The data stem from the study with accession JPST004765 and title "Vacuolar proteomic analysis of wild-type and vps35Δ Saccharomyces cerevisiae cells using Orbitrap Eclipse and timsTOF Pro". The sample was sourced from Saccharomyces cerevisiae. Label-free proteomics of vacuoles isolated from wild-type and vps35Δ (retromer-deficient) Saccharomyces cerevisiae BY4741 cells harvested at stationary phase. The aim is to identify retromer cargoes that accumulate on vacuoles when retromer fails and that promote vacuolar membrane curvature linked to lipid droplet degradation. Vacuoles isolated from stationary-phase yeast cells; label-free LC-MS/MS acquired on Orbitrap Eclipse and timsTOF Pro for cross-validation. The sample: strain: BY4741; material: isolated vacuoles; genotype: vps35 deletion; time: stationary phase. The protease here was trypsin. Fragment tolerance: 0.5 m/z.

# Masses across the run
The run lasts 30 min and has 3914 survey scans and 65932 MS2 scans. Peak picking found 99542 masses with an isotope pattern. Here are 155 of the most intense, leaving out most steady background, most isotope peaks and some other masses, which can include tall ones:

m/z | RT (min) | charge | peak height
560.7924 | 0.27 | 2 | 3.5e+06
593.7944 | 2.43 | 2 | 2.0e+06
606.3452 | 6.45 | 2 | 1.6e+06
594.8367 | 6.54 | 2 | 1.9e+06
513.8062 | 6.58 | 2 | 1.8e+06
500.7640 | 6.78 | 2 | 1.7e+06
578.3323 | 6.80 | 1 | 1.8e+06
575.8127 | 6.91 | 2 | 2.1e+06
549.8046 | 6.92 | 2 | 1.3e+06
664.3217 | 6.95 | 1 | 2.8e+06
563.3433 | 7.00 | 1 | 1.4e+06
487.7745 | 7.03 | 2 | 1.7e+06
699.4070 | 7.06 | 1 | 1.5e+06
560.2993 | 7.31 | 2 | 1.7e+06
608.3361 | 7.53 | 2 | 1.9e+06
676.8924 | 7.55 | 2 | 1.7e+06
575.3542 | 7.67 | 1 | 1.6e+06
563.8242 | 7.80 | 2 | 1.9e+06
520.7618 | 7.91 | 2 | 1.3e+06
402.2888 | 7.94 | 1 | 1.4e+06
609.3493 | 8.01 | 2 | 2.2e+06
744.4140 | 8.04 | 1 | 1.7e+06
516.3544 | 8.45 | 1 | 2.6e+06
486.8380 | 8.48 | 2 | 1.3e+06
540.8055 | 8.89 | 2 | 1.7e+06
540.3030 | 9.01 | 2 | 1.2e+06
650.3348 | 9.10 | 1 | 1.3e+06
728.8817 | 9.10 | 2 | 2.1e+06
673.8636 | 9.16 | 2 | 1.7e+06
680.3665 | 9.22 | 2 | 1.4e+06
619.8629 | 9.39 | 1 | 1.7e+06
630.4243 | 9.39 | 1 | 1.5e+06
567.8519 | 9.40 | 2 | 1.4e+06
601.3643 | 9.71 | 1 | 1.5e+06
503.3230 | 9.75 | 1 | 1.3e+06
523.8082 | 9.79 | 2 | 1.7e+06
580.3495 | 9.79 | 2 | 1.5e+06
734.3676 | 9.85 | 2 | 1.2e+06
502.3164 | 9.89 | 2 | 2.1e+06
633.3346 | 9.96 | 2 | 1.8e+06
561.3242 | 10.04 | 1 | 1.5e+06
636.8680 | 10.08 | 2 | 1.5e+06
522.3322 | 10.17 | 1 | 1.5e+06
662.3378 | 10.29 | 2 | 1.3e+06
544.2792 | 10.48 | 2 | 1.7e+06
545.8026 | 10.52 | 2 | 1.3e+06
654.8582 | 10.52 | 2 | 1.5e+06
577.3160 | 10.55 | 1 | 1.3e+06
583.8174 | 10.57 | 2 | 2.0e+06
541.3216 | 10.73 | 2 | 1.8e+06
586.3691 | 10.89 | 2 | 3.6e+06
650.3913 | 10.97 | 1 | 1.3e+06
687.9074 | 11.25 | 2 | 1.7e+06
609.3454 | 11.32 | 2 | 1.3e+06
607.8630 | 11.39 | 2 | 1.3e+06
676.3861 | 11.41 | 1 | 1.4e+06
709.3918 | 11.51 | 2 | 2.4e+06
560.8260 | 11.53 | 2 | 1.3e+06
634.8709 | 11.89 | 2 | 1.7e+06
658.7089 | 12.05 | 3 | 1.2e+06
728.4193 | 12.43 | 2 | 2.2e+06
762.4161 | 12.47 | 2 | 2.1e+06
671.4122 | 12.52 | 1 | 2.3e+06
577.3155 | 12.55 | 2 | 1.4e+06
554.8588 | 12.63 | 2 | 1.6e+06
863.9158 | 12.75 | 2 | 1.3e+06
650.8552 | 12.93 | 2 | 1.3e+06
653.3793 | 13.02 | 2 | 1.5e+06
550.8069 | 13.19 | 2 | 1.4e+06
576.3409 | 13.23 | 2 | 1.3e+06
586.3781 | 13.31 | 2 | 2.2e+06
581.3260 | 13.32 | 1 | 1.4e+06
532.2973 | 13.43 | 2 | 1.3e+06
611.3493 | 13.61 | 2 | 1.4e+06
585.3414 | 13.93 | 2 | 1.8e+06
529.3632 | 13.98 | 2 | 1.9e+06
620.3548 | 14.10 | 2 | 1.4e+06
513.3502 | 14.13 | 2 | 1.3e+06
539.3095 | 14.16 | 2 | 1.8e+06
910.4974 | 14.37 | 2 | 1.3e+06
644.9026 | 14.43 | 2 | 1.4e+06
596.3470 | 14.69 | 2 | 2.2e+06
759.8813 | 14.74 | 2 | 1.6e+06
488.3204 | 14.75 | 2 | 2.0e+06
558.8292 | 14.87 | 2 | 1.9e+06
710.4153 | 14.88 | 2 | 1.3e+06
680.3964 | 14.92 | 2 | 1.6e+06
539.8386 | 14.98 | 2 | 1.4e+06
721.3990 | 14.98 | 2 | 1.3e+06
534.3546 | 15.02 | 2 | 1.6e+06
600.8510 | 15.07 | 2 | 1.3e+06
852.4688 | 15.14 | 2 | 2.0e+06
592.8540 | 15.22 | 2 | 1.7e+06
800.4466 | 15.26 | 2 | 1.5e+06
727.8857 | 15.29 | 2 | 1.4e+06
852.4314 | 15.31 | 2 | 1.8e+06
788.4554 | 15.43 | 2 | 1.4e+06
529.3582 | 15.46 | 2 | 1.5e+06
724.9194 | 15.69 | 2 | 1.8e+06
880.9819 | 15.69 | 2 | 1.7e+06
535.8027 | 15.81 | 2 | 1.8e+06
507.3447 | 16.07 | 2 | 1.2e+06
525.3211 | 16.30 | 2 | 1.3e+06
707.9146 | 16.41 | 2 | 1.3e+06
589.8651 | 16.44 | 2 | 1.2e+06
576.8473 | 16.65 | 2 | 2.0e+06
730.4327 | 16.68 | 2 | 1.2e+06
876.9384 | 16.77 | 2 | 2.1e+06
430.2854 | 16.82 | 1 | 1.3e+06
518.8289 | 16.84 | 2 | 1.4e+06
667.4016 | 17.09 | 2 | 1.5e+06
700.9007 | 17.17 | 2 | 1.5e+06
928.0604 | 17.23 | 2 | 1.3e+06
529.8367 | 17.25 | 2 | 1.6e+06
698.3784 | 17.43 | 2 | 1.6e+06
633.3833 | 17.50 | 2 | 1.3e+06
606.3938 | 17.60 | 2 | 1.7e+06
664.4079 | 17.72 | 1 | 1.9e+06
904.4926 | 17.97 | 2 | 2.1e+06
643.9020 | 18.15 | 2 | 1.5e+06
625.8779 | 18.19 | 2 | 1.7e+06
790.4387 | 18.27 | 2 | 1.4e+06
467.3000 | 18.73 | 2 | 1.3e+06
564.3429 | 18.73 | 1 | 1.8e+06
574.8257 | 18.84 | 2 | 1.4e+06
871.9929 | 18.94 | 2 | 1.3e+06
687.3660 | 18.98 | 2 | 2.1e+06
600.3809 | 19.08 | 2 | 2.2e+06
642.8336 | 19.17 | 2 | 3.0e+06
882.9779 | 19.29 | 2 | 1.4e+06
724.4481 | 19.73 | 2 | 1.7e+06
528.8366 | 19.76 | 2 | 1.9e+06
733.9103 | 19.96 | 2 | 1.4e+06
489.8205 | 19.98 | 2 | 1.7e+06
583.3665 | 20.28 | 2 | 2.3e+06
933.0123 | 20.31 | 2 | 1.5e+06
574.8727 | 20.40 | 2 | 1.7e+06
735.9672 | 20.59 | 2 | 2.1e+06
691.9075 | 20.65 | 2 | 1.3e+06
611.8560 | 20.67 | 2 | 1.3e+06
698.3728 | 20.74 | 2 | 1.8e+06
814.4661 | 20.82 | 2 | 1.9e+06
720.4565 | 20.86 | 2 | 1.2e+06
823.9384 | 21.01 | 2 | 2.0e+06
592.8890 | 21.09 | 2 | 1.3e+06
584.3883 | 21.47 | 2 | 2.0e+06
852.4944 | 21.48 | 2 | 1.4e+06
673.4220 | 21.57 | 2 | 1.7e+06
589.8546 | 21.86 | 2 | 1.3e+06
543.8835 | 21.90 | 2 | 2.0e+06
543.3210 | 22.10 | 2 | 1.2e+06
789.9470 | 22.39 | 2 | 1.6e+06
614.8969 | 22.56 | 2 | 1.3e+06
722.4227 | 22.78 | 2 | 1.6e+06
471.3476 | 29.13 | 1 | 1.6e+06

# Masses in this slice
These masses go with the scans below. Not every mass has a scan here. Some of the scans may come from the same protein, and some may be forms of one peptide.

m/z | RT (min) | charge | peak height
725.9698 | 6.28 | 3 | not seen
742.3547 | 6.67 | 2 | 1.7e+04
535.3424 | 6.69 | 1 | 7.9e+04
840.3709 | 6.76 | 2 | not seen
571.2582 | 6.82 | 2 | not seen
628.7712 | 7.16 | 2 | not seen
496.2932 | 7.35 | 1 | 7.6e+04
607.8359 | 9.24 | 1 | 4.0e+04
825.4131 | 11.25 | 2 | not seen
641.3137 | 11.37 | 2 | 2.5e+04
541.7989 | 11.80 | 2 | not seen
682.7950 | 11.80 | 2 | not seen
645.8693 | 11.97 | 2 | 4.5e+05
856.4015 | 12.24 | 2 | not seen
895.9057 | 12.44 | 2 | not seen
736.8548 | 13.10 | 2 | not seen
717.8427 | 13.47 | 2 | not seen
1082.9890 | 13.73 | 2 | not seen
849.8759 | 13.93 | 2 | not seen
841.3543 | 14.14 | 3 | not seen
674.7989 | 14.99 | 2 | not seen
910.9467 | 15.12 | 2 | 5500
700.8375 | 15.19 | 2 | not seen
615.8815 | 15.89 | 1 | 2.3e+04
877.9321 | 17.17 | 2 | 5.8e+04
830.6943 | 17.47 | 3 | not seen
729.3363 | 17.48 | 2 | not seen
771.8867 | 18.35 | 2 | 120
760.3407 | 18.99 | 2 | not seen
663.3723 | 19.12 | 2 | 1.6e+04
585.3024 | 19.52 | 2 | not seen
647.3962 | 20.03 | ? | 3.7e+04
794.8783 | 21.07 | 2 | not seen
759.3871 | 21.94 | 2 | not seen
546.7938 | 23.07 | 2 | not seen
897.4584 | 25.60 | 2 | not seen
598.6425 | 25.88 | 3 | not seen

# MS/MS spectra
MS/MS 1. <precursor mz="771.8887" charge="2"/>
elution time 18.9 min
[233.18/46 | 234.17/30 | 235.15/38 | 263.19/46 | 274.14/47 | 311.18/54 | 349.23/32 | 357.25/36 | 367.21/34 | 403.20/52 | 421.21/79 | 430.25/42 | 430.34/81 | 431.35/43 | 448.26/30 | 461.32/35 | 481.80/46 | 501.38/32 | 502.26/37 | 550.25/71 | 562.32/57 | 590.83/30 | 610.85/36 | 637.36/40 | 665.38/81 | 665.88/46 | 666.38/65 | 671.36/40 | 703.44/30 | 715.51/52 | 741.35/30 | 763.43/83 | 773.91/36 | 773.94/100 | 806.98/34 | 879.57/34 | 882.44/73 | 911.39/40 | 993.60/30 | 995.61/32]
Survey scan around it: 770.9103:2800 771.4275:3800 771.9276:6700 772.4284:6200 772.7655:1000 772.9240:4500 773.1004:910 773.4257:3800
Identified fragments:
430.34 → y4
501.38 → y5
715.51 → y7
993.60 → y9
235.15 → b2
421.21 → b4
550.25 → b5
665.38 → b6
403.20 → b4-H2O
911.39 → b8-H2O
Proposed sequence: FSADEDYTLAIAVK
Match confidence: secure, 99%
Other candidates: n/a
From: DNA-binding protein RAP1 (RAP1, P11938)

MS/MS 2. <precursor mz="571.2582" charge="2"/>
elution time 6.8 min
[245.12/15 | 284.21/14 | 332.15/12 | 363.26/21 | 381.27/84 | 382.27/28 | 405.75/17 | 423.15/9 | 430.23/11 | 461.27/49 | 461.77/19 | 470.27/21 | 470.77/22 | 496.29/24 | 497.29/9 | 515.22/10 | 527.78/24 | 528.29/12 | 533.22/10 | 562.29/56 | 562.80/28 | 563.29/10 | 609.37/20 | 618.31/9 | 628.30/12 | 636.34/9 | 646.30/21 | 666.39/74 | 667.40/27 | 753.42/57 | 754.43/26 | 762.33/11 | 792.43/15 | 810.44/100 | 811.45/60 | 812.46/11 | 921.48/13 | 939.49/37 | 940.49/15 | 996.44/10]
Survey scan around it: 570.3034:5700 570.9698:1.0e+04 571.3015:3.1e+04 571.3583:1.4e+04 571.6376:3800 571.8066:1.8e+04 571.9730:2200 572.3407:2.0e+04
Identified fragments:
284.21 → y2
381.27 → y3
496.29 → y4
609.37 → y5
666.39 → y6
753.42 → y7
810.44 → y8
405.75 → y8^2
939.49 → y9
470.27 → y9^2
527.78 → y10^2
332.15 → b3
533.22 → b6
646.30 → b7
363.26 → y3-H2O
792.43 → y8-H2O
921.48 → y9-H2O
461.27 → y9-H2O^2
515.22 → b6-H2O
628.30 → b7-H2O
618.31 → a7
562.29 → p-H2O^2
382.27 → y3 iso1
497.29 → y4 iso1
667.40 → y6 iso1
754.43 → y7 iso1
811.45 → y8 iso1
940.49 → y9 iso1
Proposed sequence: SDEGSGLDPHK
Match confidence: secure, 99%
Other candidates: n/a
From: Congo red hypersensitive protein 2 (UTR2, P32623)

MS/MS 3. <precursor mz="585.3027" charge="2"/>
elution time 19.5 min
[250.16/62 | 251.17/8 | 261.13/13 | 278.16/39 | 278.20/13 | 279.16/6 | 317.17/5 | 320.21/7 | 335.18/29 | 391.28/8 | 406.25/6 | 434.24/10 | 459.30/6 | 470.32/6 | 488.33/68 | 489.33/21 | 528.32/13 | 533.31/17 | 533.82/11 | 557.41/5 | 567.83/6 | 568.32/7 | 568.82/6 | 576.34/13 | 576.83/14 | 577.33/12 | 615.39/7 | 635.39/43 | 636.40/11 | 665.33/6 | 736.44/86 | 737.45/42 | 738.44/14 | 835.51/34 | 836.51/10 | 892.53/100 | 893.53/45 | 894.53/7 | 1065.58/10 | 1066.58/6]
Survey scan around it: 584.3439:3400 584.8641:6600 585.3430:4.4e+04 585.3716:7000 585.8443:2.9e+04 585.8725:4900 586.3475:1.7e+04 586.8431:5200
Identified fragments:
391.28 → y3
488.33 → y4
635.39 → y5
736.44 → y6
835.51 → y7
892.53 → y8
528.32 → y9^2
335.18 → b3
434.24 → b4
470.32 → y4-H2O
317.17 → b3-H2O
665.33 → b6-NH3
250.16 → a2
406.25 → a4
261.13 → b2-NH3 or y2-NH3
278.16 → y2 or b2
576.34 → p-H2O^2
489.33 → y4 iso1
636.40 → y5 iso1
737.45 → y6 iso1
836.51 → y7 iso1
893.53 → y8 iso1
Proposed sequence: NYGVTFPIMK
Match confidence: secure, 99%
Other candidates: n/a
From: Glutathione peroxidase-like peroxiredoxin 2 (GPX2, P38143) (or a close relative)

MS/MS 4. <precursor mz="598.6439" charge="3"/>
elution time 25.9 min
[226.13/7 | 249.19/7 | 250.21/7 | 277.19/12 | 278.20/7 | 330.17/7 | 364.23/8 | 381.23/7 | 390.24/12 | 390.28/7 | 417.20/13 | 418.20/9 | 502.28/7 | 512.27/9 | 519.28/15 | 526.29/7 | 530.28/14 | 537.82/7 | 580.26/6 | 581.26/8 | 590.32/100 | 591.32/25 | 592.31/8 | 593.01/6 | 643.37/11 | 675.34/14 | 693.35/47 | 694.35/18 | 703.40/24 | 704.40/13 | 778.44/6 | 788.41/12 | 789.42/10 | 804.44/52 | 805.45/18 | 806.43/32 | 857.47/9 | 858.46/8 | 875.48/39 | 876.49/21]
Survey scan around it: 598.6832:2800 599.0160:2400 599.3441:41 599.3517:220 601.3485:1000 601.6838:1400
Identified fragments:
390.24 → y3
519.28 → y4
590.32 → y5
703.40 → y6
804.44 → y7
875.48 → y8
277.19 → b2
364.23 → b3
693.35 → b6
806.43 → b7
502.28 → y4-NH3
857.47 → y8-H2O
675.34 → b6-H2O
788.41 → b7-H2O
249.19 → a2
778.44 → a7
593.01 → p-H2O^3
591.32 → y5 iso1
694.35 → b6 iso1
704.40 → y6 iso1
805.45 → y7 iso1
876.49 → y8 iso1
Proposed sequence: IYSVDDIIATLAENEK
Match confidence: secure, 99%
Other candidates: n/a
From: Protein RFS1 (RFS1, P38234)

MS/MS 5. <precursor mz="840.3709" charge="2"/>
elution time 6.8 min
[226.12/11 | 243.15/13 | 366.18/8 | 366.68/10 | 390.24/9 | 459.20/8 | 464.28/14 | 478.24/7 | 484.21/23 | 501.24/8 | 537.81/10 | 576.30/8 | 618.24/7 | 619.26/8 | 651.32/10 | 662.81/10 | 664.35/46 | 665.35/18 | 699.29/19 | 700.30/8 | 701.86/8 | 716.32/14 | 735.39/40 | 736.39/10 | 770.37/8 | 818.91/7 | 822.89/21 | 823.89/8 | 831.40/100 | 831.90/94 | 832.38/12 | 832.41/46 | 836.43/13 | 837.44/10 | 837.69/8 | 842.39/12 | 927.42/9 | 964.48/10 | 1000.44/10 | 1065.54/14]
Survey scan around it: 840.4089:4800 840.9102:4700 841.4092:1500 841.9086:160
Identified fragments:
464.28 → y4
664.35 → y6
735.39 → y7
836.43 → y8
964.48 → y10
1065.54 → y11
243.15 → b2
501.24 → b4
716.32 → b6
576.30 → y5-NH3
226.12 → b2-NH3
484.21 → b4-NH3
699.29 → b6-NH3
927.42 → b9-H2O
831.40 → p-H2O^2
665.35 → y6 iso1
700.30 → b6-NH3 iso1
736.39 → y7 iso1
Proposed sequence: QNEENTGATAAETSEK
Match confidence: secure, 99%
Other candidates: n/a
From: DNA-binding protein RAP1 (RAP1, P11938)

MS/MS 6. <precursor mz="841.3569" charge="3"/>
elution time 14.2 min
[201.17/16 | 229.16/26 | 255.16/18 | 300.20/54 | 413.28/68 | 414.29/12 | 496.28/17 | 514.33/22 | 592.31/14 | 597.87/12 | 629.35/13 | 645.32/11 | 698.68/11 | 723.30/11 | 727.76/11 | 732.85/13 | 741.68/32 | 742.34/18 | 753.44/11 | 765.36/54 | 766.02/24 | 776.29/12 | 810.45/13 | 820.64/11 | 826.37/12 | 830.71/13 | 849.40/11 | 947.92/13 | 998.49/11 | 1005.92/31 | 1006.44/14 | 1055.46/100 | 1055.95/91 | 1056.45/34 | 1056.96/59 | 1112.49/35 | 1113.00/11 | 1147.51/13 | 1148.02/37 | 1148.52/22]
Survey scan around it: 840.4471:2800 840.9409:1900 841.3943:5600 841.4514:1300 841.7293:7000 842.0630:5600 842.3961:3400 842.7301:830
Compared with scan 2, this peptide measures about 1380.55 Da heavier. Shared peaks include that scan's y4, y7 and y8.
Identified fragments:
496.28 → y4
753.44 → y7
810.45 → y8
776.29 → y14^2
1055.46 → y19^2
741.68 → y20^3
1147.51 → y21^2
765.36 → y21^3
229.16 → b2
300.20 → b3
413.28 → b4
514.33 → b5
629.35 → b6
592.31 → y5-NH3
201.17 → a2
414.29 → b4 iso1
Proposed sequence: DIAITDDEVM[Oxidation]M[Oxidation]DSDEGSGLDPHK
Match confidence: probable, 90%
Other candidates: n/a
From: Congo red hypersensitive protein 2 (UTR2, P32623)

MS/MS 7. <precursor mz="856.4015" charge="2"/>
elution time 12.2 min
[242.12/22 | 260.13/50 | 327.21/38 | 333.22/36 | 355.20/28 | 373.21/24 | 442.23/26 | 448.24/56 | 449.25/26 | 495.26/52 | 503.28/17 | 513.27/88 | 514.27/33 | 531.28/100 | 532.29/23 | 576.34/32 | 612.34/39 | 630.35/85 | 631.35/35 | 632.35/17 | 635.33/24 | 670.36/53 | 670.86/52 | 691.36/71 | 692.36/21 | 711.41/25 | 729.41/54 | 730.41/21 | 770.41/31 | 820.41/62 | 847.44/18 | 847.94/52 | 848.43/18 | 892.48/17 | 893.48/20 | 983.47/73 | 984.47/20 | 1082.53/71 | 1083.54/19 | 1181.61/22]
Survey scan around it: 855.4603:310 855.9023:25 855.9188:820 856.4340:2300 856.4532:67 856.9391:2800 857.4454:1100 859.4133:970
Identified fragments:
333.22 → y3
448.24 → y4
576.34 → y5
691.36 → y6
820.41 → y7
983.47 → y8
1082.53 → y9
1181.61 → y10
670.36 → y12^2
770.41 → y14^2
260.13 → b3
373.21 → b4
531.28 → b6
630.35 → b7
729.41 → b8
892.48 → b9
242.12 → b3-H2O
355.20 → b4-H2O
442.23 → b5-H2O
513.27 → b6-H2O
612.34 → b7-H2O
711.41 → b8-H2O
503.28 → a6
847.44 → p-H2O^2
514.27 → b6-H2O iso1
532.29 → b6 iso1
631.35 → b7 iso1
692.36 → y6 iso1
730.41 → b8 iso1
984.47 → y8 iso1
1083.54 → y9 iso1
Proposed sequence: DGSISAVVYEDKN[Deamidated]GEK
Match confidence: probable, 90%
Other candidates: n/a
From: Fumarate reductase 1 (FRD1, P32614)

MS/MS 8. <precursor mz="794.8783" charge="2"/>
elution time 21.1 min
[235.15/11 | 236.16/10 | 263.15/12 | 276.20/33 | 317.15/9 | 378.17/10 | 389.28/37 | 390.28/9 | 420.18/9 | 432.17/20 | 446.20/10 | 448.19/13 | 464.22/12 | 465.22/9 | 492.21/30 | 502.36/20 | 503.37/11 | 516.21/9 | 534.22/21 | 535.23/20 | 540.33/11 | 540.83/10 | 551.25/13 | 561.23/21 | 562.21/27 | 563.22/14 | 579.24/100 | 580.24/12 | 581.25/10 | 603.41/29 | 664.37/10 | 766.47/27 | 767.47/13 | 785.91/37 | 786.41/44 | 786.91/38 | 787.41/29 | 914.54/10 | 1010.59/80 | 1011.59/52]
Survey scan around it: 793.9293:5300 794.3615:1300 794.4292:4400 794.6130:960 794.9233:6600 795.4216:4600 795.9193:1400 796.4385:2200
Identified fragments:
276.20 → y2
389.28 → y3
502.36 → y4
603.41 → y5
766.47 → y6
1010.59 → y8
263.15 → b2
378.17 → b3
492.21 → b4
579.24 → b5
561.23 → b5-H2O
562.21 → b5-NH3
235.15 → a2
464.22 → a4
551.25 → a5
785.91 → p-H2O^2
390.28 → y3 iso1
580.24 → b5 iso1
767.47 → y6 iso1
1011.59 → y8 iso1
Proposed sequence: FDDNSPFYTIIEK
Match confidence: secure, 99%
Other candidates: n/a
From: Factor-induced gene 1 protein (FIG1, P38224)

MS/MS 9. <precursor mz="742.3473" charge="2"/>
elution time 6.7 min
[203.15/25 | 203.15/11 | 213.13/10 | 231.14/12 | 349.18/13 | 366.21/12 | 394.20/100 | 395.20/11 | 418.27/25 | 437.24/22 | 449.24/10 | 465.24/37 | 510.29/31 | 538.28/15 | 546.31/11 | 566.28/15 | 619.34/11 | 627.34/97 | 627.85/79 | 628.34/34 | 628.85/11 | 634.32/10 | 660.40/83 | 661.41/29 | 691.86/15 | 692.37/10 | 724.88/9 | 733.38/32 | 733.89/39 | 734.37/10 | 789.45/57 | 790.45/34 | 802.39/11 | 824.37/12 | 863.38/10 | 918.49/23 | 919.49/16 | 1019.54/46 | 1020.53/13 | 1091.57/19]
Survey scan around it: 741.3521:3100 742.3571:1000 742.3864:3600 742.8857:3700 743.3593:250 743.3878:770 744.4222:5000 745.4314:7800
Identified fragments:
418.27 → y4
660.40 → y6
789.45 → y7
918.49 → y8
1019.54 → y9
510.29 → y9^2
627.34 → y11^2
691.86 → y12^2
231.14 → b2
394.20 → b3
465.24 → b4
566.28 → b5
824.37 → b7
213.13 → b2-H2O
863.38 → b8-H2O
203.15 → a2
366.21 → a3
437.24 → a4
538.28 → a5
733.38 → p-H2O^2
395.20 → b3 iso1
661.41 → y6 iso1
790.45 → y7 iso1
919.49 → y8 iso1
1020.53 → y9 iso1
Proposed sequence: TEYATEEGK[Carbamidomethyl]EAAK
Match confidence: favoured, 70%
Other candidates: anything else (outside chance, 30%)
From: Protein RFS1 (RFS1, P38234), if the peptide is right

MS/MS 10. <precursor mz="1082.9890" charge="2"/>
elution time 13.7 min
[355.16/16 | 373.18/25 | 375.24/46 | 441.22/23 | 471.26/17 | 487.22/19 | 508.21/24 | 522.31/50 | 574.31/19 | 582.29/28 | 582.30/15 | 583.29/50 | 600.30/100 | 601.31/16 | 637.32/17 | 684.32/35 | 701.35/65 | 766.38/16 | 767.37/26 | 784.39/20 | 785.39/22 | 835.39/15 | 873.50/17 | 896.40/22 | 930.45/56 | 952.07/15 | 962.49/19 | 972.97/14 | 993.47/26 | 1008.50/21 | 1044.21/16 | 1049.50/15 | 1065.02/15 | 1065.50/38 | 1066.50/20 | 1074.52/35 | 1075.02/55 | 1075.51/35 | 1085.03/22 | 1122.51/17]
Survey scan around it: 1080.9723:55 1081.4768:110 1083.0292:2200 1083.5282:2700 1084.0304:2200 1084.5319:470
Identified fragments:
375.24 → y3
522.31 → y4
993.47 → y8
1122.51 → y9
373.18 → b3
487.22 → b4
600.30 → b5
701.35 → b6
930.45 → b8
355.16 → b3-H2O
582.29 → b5-H2O
583.29 → b5-NH3
684.32 → b6-NH3
784.39 → b7-H2O
785.39 → b7-NH3
601.31 → b5 iso1
Proposed sequence: ENENLTTQIENNDQFNNK
Match confidence: secure, 99%
Other candidates: n/a
From: CRE-binding bZIP protein SKO1 (SKO1, Q02100)

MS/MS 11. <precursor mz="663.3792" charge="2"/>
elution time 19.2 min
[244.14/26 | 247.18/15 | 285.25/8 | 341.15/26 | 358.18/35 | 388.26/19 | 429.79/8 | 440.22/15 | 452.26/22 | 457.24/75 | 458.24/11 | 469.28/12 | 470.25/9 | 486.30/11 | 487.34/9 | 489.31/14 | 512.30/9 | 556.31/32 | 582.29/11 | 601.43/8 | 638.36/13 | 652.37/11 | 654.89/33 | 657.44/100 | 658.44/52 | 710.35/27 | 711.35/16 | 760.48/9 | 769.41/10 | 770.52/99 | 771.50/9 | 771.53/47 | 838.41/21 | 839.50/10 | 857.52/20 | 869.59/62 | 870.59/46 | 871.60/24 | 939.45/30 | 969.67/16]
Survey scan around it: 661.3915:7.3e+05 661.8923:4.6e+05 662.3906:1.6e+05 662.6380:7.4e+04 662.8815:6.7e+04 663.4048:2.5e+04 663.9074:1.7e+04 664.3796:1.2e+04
Identified fragments:
487.34 → y4
657.44 → y6
770.52 → y7
869.59 → y8
244.14 → b2
358.18 → b3
457.24 → b4
556.31 → b5
285.25 → y2-H2O
469.28 → y4-H2O
341.15 → b3-NH3
440.22 → b4-NH3
652.37 → b6-NH3
458.24 → b4 iso1
658.44 → y6 iso1
771.50 → y7 iso1
Proposed sequence: DQNVVLGLAIQR
Match confidence: secure, 99%
Other candidates: n/a
From: Non-histone protein 10 (NHP10, Q03435)

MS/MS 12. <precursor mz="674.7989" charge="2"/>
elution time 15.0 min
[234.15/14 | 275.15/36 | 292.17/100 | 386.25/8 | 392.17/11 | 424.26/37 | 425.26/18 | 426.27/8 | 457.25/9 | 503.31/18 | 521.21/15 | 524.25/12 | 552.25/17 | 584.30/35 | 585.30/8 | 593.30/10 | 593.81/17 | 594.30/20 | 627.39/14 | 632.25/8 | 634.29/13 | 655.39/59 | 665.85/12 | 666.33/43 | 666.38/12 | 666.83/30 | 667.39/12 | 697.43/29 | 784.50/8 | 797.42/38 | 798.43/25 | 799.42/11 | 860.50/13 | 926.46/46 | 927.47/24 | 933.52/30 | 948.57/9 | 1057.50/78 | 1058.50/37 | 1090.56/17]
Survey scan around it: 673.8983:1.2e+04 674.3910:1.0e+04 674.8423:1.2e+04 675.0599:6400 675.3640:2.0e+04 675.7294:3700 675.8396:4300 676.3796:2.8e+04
Identified fragments:
424.26 → y3
666.38 → y5
797.42 → y6
926.46 → y7
1057.50 → y8
593.30 → y9^2
292.17 → b2
552.25 → b4
275.15 → b2-NH3
524.25 → a4
665.85 → p-H2O^2
798.43 → y6 iso1
927.47 → y7 iso1
1058.50 → y8 iso1
Proposed sequence: YQMEMEIYNK
Match confidence: secure, 99%
Other candidates: n/a
From: Non-histone protein 10 (NHP10, Q03435)

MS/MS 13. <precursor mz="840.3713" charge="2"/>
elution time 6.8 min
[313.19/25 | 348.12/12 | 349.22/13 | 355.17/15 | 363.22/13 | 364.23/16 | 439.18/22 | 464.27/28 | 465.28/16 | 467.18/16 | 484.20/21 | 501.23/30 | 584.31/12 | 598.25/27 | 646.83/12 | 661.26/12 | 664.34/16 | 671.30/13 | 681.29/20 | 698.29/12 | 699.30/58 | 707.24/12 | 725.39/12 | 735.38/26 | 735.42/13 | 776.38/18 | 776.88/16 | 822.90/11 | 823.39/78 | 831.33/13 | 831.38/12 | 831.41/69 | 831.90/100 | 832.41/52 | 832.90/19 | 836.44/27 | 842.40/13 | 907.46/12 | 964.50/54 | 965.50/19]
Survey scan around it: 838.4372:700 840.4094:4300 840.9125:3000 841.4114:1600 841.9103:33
Same precursor as scan 5 and at about the same time. Shared peaks include scan 5's b4, y4, y6, y7, y8 and y10.
Identified fragments:
363.22 → y3
464.27 → y4
664.34 → y6
735.38 → y7
836.44 → y8
907.46 → y9
964.50 → y10
776.38 → y15^2
501.23 → b4
355.17 → b3-NH3
484.20 → b4-NH3
598.25 → b5-NH3
698.29 → b6-H2O
699.30 → b6-NH3
831.41 → p-H2O^2
965.50 → y10 iso1
Proposed sequence: QNEENTGATAAETSEK
Match confidence: secure, 99%
Other candidates: n/a
From: DNA-binding protein RAP1 (RAP1, P11938)

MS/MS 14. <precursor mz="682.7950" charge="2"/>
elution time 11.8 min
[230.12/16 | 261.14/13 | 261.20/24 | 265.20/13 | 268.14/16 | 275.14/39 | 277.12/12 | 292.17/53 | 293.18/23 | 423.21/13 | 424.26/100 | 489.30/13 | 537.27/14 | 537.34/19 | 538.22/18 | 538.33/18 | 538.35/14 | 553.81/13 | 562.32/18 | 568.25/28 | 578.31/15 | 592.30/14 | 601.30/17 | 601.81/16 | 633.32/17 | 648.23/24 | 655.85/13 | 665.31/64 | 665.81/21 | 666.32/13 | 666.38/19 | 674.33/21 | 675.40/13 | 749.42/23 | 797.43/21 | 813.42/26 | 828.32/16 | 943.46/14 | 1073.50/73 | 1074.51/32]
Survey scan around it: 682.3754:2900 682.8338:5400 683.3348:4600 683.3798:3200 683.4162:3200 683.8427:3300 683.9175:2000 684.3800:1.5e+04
Against scan 12, this peptide measures about 15.99 Da heavier. Recurring here: that scan's b2, y3 and y5. Shifted by that mass, divided by the ion's charge: that scan's y6 to 813.42, y8 to 1073.50, y9^2 to 601.30.
Identified fragments:
261.20 → y2
424.26 → y3
537.34 → y4
666.38 → y5
813.42 → y6
1073.50 → y8
601.30 → y9^2
292.17 → b2
423.21 → b3
828.32 → b6
275.14 → b2-NH3
1074.51 → y8 iso1
Proposed sequence: YQMEM[Oxidation]EIYNK
Match confidence: favoured, 75%
Other candidates: YQM[Oxidation]EMEIYNK (outside chance, 25%)
The site of the modification is ambiguous.
From: Non-histone protein 10 (NHP10, Q03435)

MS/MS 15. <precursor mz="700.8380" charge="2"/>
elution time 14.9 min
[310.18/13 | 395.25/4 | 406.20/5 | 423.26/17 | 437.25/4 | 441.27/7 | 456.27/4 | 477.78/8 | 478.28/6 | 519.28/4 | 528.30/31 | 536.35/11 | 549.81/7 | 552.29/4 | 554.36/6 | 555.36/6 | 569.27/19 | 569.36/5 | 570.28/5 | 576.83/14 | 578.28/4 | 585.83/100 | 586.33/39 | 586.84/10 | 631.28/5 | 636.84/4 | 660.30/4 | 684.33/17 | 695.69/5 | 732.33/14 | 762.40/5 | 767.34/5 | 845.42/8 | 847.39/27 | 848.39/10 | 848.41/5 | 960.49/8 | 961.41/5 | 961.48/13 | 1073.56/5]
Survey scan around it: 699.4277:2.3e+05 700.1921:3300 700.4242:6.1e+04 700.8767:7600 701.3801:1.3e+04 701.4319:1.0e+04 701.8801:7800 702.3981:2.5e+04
Identified fragments:
570.28 → y5
684.33 → y6
847.39 → y7
960.49 → y8
1073.56 → y9
585.83 → y10^2
441.27 → b4
554.36 → b5
437.25 → y4-H2O
552.29 → y5-H2O
528.30 → y9-H2O^2
576.83 → y10-H2O^2
310.18 → b3-H2O
423.26 → b4-H2O
536.35 → b5-H2O
848.39 → y7 iso1
961.41 → y8 iso1
Proposed sequence: ETPLLYNDTHTP
Match confidence: secure, 99%
Other candidates: n/a
From: Ino eighty subunit 5 (IES5, P40060)

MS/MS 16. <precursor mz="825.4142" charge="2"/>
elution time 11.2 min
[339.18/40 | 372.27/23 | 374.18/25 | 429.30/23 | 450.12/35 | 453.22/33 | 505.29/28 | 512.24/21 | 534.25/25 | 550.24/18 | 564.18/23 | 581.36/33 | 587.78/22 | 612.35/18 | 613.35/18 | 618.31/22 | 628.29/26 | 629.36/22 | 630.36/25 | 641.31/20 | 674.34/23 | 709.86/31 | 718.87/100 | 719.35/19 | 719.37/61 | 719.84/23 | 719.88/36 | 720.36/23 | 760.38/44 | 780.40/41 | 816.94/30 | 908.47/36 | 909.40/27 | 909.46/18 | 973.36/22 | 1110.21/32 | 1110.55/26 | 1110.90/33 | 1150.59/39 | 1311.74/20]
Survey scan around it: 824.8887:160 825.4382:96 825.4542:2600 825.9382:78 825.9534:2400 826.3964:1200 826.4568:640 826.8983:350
Identified fragments:
372.27 → y3
629.36 → y5
1311.74 → y11
339.18 → b4
453.22 → b5
780.40 → b8
908.47 → b9
1150.59 → b11
612.35 → y5-NH3
550.24 → b6-H2O
909.40 → b9 iso1
Proposed sequence: SGGHNDLVQIEQPQK
Match confidence: secure, 99%
Other candidates: n/a
From: DNA-binding protein RAP1 (RAP1, P11938)

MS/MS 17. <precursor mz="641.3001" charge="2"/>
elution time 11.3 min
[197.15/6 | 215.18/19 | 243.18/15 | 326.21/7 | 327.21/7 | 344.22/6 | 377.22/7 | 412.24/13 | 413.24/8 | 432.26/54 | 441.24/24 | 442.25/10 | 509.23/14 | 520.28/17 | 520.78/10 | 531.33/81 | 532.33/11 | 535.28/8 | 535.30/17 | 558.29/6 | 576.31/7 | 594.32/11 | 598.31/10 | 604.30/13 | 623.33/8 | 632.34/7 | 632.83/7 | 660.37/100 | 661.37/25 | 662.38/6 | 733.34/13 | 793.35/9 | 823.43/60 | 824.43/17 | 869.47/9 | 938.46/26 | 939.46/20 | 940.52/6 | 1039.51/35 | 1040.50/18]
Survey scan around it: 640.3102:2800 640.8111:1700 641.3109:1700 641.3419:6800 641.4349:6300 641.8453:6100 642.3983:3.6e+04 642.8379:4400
Identified fragments:
432.26 → y3
531.33 → y4
660.37 → y5
823.43 → y6
412.24 → y6^2
938.46 → y7
1039.51 → y8
520.28 → y8^2
243.18 → b2
344.22 → b3
326.21 → b3-H2O
327.21 → b3-NH3
441.24 → b4-H2O
604.30 → b5-H2O
733.34 → b6-H2O
215.18 → a2
594.32 → a5
632.34 → p-H2O^2
532.33 → y4 iso1
661.37 → y5 iso1
824.43 → y6 iso1
939.46 → y7 iso1
1040.50 → y8 iso1
Proposed sequence: ELTDYEVQER
Match confidence: secure, 99%
Other candidates: n/a
From: Putative multicopper oxidase GMC1 (GMC1, Q04399)

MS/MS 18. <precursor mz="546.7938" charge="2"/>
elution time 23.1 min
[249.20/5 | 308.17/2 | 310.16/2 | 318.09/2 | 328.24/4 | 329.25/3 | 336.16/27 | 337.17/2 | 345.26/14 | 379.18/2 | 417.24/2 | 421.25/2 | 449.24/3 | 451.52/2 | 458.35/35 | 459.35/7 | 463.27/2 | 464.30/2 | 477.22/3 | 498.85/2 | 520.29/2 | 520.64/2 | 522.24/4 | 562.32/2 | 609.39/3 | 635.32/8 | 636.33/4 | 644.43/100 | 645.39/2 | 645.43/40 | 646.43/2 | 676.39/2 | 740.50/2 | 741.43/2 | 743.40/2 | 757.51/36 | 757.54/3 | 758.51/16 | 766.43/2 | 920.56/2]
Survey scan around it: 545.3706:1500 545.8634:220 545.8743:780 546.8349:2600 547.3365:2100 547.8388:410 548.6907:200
Identified fragments:
345.26 → y3
458.35 → y4
644.43 → y5
757.51 → y6
336.16 → b3
449.24 → b4
635.32 → b5
328.24 → y3-NH3
318.09 → b3-H2O
308.17 → a3
459.35 → y4 iso1
636.33 → b5 iso1
645.39 → y5 iso1
Proposed sequence: DGYIWILGR
Match confidence: secure, 99%
Other candidates: n/a
From: Acetyl-coenzyme A synthetase 1 (ACS1, Q01574)

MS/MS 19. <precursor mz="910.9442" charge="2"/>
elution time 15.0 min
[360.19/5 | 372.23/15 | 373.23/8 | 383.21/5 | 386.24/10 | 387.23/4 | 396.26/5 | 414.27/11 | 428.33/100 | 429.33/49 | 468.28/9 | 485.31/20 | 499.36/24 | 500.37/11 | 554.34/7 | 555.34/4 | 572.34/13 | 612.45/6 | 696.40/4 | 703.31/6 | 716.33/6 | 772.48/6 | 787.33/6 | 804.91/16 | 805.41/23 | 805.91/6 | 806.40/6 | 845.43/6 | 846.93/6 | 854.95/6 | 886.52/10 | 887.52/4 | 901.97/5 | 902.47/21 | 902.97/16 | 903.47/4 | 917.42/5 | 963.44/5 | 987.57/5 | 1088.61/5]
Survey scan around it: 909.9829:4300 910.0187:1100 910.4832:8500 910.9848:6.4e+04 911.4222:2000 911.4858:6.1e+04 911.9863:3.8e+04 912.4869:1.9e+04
Identified fragments: no ion series assigned
Proposed sequence: unassigned

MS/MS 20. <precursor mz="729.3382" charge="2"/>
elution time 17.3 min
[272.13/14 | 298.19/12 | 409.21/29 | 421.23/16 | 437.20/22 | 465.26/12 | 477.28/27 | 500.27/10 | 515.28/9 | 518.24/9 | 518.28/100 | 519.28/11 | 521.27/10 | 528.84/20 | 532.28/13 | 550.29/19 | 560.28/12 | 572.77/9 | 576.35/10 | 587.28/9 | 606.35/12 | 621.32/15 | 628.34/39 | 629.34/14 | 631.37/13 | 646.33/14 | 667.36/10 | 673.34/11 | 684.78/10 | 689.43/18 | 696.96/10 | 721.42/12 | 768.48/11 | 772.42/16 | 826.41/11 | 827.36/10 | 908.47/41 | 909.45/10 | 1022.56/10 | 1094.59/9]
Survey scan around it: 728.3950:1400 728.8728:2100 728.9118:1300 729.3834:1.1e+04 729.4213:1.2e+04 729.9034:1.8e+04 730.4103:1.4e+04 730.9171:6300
Identified fragments:
421.23 → y3
518.28 → y4
631.37 → y5
908.47 → y7
437.20 → b4
550.29 → b5
500.27 → y4-H2O
272.13 → b3-H2O
532.28 → b5-H2O
646.33 → b6-H2O
409.21 → a4
519.28 → y4 iso1
909.45 → y7 iso1
Proposed sequence: SSDFINYLPNC[Carbamidomethyl]K
Match confidence: probable, 90%
Other candidates: n/a
From: Topoisomerase 1-associated factor 2 (TOF2, Q02208)

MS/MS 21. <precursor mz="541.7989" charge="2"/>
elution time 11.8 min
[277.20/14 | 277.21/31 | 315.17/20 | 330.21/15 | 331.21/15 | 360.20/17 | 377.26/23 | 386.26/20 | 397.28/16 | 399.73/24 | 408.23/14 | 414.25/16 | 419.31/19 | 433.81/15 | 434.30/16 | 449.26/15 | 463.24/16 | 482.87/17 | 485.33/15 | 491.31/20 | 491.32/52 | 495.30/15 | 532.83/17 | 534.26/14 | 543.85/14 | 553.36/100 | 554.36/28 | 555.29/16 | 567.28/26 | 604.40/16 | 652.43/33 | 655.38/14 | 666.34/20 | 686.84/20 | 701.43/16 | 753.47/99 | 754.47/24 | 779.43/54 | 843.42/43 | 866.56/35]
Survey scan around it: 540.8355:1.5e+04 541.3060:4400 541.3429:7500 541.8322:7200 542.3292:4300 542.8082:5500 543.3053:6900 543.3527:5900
Identified fragments:
553.36 → y5
277.21 → y5^2
652.43 → y6
753.47 → y7
377.26 → y7^2
866.56 → y8
433.81 → y8^2
491.32 → y9^2
330.21 → b3
532.83 → p-H2O^2
554.36 → y5 iso1
754.47 → y7 iso1
Proposed sequence: TDLTVHGLAR
Match confidence: secure, 99%
Other candidates: n/a
From: Arginine metabolism regulation protein II (ARG81, P05085)

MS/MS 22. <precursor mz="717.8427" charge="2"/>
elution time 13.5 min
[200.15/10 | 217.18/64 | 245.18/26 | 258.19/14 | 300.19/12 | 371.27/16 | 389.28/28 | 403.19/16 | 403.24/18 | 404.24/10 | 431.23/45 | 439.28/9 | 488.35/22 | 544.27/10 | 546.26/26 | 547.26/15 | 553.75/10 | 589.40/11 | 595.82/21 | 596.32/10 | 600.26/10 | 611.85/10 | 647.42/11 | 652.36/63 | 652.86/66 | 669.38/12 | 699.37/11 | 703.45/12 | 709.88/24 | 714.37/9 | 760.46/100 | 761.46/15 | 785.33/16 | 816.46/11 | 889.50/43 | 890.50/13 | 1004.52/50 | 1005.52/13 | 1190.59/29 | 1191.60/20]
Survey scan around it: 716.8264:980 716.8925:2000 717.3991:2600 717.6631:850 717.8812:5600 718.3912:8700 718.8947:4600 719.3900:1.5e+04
Identified fragments:
389.28 → y3
488.35 → y4
589.40 → y5
703.45 → y6
760.46 → y7
889.50 → y8
1004.52 → y9
1190.59 → y11
595.82 → y11^2
652.36 → y12^2
245.18 → b2
431.23 → b4
546.26 → b5
258.19 → y2-H2O
371.27 → y3-H2O
714.37 → b7-H2O
217.18 → a2
403.24 → a4
761.46 → y7 iso1
890.50 → y8 iso1
1005.52 → y9 iso1
1191.60 → y11 iso1
Proposed sequence: MLGEDEGNTVLEK
Match confidence: secure, 99%
Other candidates: n/a
From: SWI/SNF global transcription activator complex subunit SWP82 (SWP82, P43554)

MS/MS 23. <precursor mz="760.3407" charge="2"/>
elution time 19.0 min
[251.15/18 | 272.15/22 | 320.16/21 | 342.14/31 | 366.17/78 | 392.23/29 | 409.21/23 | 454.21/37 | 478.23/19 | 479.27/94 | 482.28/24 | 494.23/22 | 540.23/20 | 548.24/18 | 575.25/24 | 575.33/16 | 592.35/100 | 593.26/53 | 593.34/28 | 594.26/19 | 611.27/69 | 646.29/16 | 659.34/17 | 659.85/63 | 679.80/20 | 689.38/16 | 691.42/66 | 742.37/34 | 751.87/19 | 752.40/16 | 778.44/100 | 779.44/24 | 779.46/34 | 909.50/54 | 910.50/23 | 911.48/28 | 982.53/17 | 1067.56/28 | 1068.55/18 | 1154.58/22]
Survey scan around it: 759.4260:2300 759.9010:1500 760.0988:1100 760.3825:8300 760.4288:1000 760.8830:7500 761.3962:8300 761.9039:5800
Identified fragments:
392.23 → y3
479.27 → y4
592.35 → y5
691.42 → y6
778.44 → y7
909.50 → y8
1067.56 → y10
1154.58 → y11
659.34 → y12^2
366.17 → b3
540.23 → b5
611.27 → b6
742.37 → b7
575.25 → y5-NH3
779.44 → y7 iso1
910.50 → y8 iso1
1068.55 → y10 iso1
Proposed sequence: SDYSSAMSVLSNMK
Match confidence: secure, 99%
Other candidates: n/a
From: CRE-binding bZIP protein SKO1 (SKO1, Q02100)

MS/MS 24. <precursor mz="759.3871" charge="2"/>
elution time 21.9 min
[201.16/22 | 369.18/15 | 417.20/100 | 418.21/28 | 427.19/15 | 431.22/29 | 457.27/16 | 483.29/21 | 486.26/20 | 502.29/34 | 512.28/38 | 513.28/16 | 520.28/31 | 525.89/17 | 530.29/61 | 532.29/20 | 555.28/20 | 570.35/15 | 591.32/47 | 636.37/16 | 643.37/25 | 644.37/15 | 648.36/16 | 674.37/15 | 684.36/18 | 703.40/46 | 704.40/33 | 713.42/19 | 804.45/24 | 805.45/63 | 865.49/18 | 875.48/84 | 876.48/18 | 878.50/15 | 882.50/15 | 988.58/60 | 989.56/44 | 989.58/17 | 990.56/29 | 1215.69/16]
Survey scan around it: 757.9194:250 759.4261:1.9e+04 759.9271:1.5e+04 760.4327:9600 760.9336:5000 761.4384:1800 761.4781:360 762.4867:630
Against scan 4, the neutral mass is about 276.15 Da lighter. Shared peaks include scan 4's y6, y7 and y8. Shifted by that mass: that scan's b6 to 417.20 (b4 here), b7 to 530.29 (b5 here).
Identified fragments:
703.40 → y6
804.45 → y7
875.48 → y8
988.58 → y9
417.20 → b4
530.29 → b5
643.37 → b6
512.28 → b5-H2O
502.29 → a5 or y4-NH3
418.21 → b4 iso1
513.28 → b5-H2O iso1
876.48 → y8 iso1
989.56 → y9 iso1
Proposed sequence: SVDDIIATLAENEK
Match confidence: probable, 90%
Other candidates: n/a
From: Protein RFS1 (RFS1, P38234)

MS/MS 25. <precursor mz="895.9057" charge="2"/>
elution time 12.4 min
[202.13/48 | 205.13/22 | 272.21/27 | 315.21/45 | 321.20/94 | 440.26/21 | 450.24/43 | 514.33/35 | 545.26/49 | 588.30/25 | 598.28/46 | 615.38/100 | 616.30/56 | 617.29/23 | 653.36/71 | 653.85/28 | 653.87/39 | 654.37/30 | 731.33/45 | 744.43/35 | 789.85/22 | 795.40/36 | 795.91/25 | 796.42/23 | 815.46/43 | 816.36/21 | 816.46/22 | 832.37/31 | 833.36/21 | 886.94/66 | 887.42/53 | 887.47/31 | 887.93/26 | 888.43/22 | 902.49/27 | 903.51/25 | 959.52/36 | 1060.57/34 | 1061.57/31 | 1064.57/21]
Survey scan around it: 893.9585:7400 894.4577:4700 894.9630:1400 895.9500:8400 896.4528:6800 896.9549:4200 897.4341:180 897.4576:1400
Identified fragments:
272.21 → y2
514.33 → y4
615.38 → y5
744.43 → y6
815.46 → y7
902.49 → y8
959.52 → y9
1060.57 → y10
795.40 → y15^2
202.13 → b2
315.21 → b3
545.26 → b5
731.33 → b7
832.37 → b8
598.28 → b6-H2O
588.30 → a6 or y11^2
886.94 → p-H2O^2
816.36 → y7 iso1
833.36 → b8 iso1
Proposed sequence: NSIDDADTGSAETELPR
Match confidence: secure, 99%
Other candidates: n/a
From: Ino eighty subunit 5 (IES5, P40060)

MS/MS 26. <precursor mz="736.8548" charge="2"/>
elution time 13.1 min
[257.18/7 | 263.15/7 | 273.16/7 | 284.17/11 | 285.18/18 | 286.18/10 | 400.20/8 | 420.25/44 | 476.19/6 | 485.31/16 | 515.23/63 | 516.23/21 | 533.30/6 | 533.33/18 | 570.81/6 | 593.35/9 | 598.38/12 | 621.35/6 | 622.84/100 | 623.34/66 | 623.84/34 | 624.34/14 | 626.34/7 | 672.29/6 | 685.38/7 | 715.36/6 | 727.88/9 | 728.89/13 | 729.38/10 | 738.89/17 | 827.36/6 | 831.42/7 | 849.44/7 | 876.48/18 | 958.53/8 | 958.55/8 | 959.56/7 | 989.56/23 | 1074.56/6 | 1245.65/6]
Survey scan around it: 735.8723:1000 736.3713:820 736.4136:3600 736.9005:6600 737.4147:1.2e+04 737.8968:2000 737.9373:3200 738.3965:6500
Identified fragments:
420.25 → y4
533.33 → y5
958.55 → y9
285.18 → b2
400.20 → b3
515.23 → b4
827.36 → b7
570.81 → b10^2
729.38 → y7-H2O
257.18 → a2
727.88 → p-H2O^2
516.23 → b4 iso1
Proposed sequence: HFDDPNTIISGEK
Match confidence: secure, 99%
Other candidates: n/a
From: Topoisomerase 1-associated factor 2 (TOF2, Q02208)

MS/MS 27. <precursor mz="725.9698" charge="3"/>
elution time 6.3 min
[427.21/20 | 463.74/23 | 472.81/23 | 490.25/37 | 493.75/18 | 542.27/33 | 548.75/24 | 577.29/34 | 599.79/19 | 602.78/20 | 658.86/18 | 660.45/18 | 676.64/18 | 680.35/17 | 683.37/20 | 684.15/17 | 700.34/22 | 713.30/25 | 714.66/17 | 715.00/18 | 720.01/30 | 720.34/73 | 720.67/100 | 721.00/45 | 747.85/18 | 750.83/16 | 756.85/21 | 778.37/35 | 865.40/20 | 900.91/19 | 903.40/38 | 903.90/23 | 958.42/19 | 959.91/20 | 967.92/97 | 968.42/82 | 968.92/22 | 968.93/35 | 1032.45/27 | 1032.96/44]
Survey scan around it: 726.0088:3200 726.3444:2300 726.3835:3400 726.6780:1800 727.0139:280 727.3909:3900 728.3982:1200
Identified fragments:
577.29 → y5
778.37 → y7
865.40 → y8
490.25 → y9^2
683.37 → y13^2
903.40 → y17^2
602.78 → y17^3
967.92 → y18^2
463.74 → b8^2
756.85 → b14^2
900.91 → b17^2
958.42 → b18^2
747.85 → b14-H2O^2
720.34 → p-H2O^3
Proposed sequence: LQEESHSN[Deamidated]GVDNSNSNSDNK
Match confidence: probable, 90%
Other candidates: LQEESHSNGVDN[Deamidated]SNSNSDNK (outside chance, 5%)
The site of the modification is ambiguous.
From: DNA-binding protein RAP1 (RAP1, P11938)

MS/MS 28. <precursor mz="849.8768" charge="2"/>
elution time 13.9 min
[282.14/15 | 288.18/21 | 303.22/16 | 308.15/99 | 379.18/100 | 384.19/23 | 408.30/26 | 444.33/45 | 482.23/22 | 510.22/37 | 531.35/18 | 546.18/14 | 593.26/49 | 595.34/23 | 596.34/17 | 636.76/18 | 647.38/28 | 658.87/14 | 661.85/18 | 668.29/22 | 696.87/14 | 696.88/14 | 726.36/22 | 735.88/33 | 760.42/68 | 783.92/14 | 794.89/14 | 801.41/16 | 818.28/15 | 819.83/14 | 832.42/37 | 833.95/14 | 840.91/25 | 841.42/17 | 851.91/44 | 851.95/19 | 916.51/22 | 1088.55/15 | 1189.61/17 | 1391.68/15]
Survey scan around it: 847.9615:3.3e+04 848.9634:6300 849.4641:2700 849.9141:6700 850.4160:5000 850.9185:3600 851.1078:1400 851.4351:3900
Identified fragments:
444.33 → y4
531.35 → y5
760.42 → y7
916.51 → y9
1088.55 → y11
1189.61 → y12
595.34 → y12^2
1391.68 → y14
308.15 → b2
379.18 → b3
510.22 → b4
668.29 → b6
593.26 → b5-H2O
482.23 → a4
840.91 → p-H2O^2
Proposed sequence: FC[Carbamidomethyl]AMTGDGVNDSPSLK
Match confidence: secure, 99%
Other candidates: n/a
From: Sodium/potassium exporting P-type ATPase 2 (ENA2, Q01896) (or a close relative)

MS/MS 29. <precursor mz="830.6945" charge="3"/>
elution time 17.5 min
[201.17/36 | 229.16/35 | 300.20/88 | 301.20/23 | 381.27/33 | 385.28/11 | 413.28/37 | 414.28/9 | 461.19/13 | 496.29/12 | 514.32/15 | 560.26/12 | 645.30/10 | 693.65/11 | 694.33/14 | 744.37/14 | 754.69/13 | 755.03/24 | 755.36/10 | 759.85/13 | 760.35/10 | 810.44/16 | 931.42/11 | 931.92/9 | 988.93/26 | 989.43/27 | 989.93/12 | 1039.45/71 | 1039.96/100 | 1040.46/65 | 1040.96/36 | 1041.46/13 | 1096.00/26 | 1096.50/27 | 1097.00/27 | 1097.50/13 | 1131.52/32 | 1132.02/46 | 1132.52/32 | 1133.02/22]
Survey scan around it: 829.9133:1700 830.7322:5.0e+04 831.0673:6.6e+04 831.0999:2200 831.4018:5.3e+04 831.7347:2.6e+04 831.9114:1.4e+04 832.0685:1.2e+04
Against scan 6, the neutral mass is about 31.99 Da lighter. Recurring here: scan 6's b2, b3, b4, b5, y4 and y8. Moved by the same mass, divided by the ion's charge: scan 6's y14^2 to 759.85, y19^2 to 1039.45, y21^2 to 1131.52, y21^3 to 755.03.
Identified fragments:
381.27 → y3
496.29 → y4
810.44 → y8
694.33 → y13^2
759.85 → y14^2
931.42 → y17^2
1039.45 → y19^2
693.65 → y19^3
1096.00 → y20^2
1131.52 → y21^2
755.03 → y21^3
229.16 → b2
300.20 → b3
413.28 → b4
514.32 → b5
744.37 → b7
201.17 → a2
385.28 → a4
988.93 → y18^2 or b19-H2O^2
414.28 → b4 iso1
Proposed sequence: DIAITDDEVMMDSDEGSGLDPHK
Match confidence: secure, 99%
Other candidates: n/a
From: Congo red hypersensitive protein 2 (UTR2, P32623)

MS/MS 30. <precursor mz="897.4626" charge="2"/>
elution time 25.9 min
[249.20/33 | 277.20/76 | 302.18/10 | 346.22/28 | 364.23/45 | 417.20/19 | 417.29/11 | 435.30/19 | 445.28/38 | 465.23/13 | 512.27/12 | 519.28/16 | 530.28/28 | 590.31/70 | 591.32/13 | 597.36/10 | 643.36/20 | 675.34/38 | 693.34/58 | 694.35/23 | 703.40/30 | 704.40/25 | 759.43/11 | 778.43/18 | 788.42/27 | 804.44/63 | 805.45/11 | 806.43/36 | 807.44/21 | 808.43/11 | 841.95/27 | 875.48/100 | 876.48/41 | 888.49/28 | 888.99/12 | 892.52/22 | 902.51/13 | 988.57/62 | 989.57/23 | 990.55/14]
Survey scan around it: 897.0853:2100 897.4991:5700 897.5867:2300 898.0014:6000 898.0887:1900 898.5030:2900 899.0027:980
The same neutral mass as scan 4, in a different charge state and at about the same time. The peaks in common include scan 4's b3, b6, b7, y4, y5, y6, y7 and y8.
Identified fragments:
519.28 → y4
590.31 → y5
703.40 → y6
804.44 → y7
875.48 → y8
988.57 → y9
759.43 → y14^2
277.20 → b2
364.23 → b3
693.34 → b6
806.43 → b7
990.55 → b9
346.22 → b3-H2O
445.28 → b4-H2O
675.34 → b6-H2O
788.42 → b7-H2O
249.20 → a2
435.30 → a4
778.43 → a7
888.49 → p-H2O^2
591.32 → y5 iso1
694.35 → b6 iso1
805.45 → y7 iso1
807.44 → b7 iso1
876.48 → y8 iso1
989.57 → y9 iso1
Proposed sequence: IYSVDDIIATLAENEK
Match confidence: secure, 99%
Other candidates: n/a
From: Protein RFS1 (RFS1, P38234)

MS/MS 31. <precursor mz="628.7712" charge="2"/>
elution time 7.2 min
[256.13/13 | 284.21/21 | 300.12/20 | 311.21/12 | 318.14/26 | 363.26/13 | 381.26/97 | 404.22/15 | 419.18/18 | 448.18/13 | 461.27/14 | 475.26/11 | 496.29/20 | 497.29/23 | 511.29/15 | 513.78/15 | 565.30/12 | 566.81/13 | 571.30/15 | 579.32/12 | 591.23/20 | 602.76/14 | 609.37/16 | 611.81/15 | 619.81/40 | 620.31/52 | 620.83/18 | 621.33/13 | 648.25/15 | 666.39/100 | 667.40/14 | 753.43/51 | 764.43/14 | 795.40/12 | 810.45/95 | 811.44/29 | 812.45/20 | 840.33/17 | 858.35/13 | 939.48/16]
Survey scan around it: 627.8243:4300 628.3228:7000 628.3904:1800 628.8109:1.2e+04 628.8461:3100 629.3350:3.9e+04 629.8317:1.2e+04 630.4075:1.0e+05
Relative to scan 2, this peptide measures about 115.03 Da heavier. The peaks in common include scan 2's y2, y3, y4, y5, y6, y7, y8 and y9. Moved by the same mass: that scan's b6 to 648.25 (b7 here).
Identified fragments:
284.21 → y2
381.26 → y3
496.29 → y4
609.37 → y5
666.39 → y6
753.43 → y7
810.45 → y8
939.48 → y9
571.30 → y11^2
318.14 → b3
591.23 → b6
648.25 → b7
363.26 → y3-H2O
300.12 → b3-H2O
858.35 → b9-H2O
419.18 → a4
619.81 → p-H2O^2
667.40 → y6 iso1
811.44 → y8 iso1
Proposed sequence: DSDEGSGLDPHK
Match confidence: secure, 99%
Other candidates: n/a
From: Congo red hypersensitive protein 2 (UTR2, P32623)

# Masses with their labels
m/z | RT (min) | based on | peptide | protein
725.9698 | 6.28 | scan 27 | LQEESHSN[Deamidated]GVDNSNSNSDNK (site uncertain) | RAP1
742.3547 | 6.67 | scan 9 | TEYATEEGK[Carbamidomethyl]EAAK (uncertain) | RFS1, if the peptide is right
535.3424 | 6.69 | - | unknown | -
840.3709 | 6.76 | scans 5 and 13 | QNEENTGATAAETSEK | RAP1
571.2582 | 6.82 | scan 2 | SDEGSGLDPHK | UTR2
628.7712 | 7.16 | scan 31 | DSDEGSGLDPHK | UTR2
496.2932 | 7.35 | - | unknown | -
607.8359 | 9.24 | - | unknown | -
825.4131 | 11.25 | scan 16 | SGGHNDLVQIEQPQK | RAP1
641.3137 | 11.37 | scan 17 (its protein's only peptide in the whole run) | ELTDYEVQER | GMC1 (rests on one peptide)
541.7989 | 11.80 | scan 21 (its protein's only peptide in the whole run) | TDLTVHGLAR | ARG81 (rests on one peptide)
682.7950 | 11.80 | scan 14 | YQMEM[Oxidation]EIYNK (site uncertain) | NHP10
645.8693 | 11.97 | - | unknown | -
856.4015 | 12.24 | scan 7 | DGSISAVVYEDKN[Deamidated]GEK | FRD1
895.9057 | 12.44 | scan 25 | NSIDDADTGSAETELPR | IES5
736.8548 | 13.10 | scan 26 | HFDDPNTIISGEK | TOF2
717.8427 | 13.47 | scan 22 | MLGEDEGNTVLEK | SWP82
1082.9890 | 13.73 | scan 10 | ENENLTTQIENNDQFNNK | SKO1
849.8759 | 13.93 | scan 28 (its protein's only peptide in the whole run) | FC[Carbamidomethyl]AMTGDGVNDSPSLK | ENA2 (or a close relative) (rests on one peptide)
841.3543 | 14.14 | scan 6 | DIAITDDEVM[Oxidation]M[Oxidation]DSDEGSGLDPHK | UTR2
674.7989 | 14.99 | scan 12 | YQMEMEIYNK | NHP10
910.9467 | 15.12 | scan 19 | unknown | -
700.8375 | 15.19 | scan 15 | ETPLLYNDTHTP | IES5
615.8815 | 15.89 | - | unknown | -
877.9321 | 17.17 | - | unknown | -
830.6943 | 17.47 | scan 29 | DIAITDDEVMMDSDEGSGLDPHK | UTR2
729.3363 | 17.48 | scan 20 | SSDFINYLPNC[Carbamidomethyl]K | TOF2
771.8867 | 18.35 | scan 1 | FSADEDYTLAIAVK | RAP1
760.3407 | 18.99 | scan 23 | SDYSSAMSVLSNMK | SKO1
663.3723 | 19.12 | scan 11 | DQNVVLGLAIQR | NHP10
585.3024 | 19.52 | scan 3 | NYGVTFPIMK | GPX2 (or a close relative)
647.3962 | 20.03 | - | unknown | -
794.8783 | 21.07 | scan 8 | FDDNSPFYTIIEK | FIG1
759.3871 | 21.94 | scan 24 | SVDDIIATLAENEK | RFS1
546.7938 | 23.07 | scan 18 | DGYIWILGR | ACS1
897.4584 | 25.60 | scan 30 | IYSVDDIIATLAENEK | RFS1
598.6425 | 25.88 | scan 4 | IYSVDDIIATLAENEK | RFS1

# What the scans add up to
- Scans 1, 5, 13, 16 and 27: 4 peptides of DNA-binding protein RAP1 (RAP1, P11938). These scans cover residues 46-61, 221-240, 295-309 and 449-462 of its 827 residues.
- Scans 2, 6, 29 and 31: 3 peptides of Congo red hypersensitive protein 2 (UTR2, P32623). These scans cover residues 327-349 of its 467 residues.
- Scans 4, 24 and 30: 2 peptides of Protein RFS1 (RFS1, P38234). These scans cover residues 8-23 of its 210 residues. Scan 9 may belong here too.
- Scans 10 and 23: 2 peptides of CRE-binding bZIP protein SKO1 (SKO1, Q02100). These scans cover residues 354-371 and 519-532 of its 647 residues.
- Scans 11, 12 and 14: 2 peptides of Non-histone protein 10 (NHP10, Q03435). These scans cover residues 15-26 and 150-159 of its 203 residues.
- Scans 15 and 25: 2 peptides of Ino eighty subunit 5 (IES5, P40060). These scans cover residues 50-66 and 114-125 of its 125 residues.
- Scans 20 and 26: 2 peptides of Topoisomerase 1-associated factor 2 (TOF2, Q02208). These scans cover residues 72-83 and 558-570 of its 771 residues.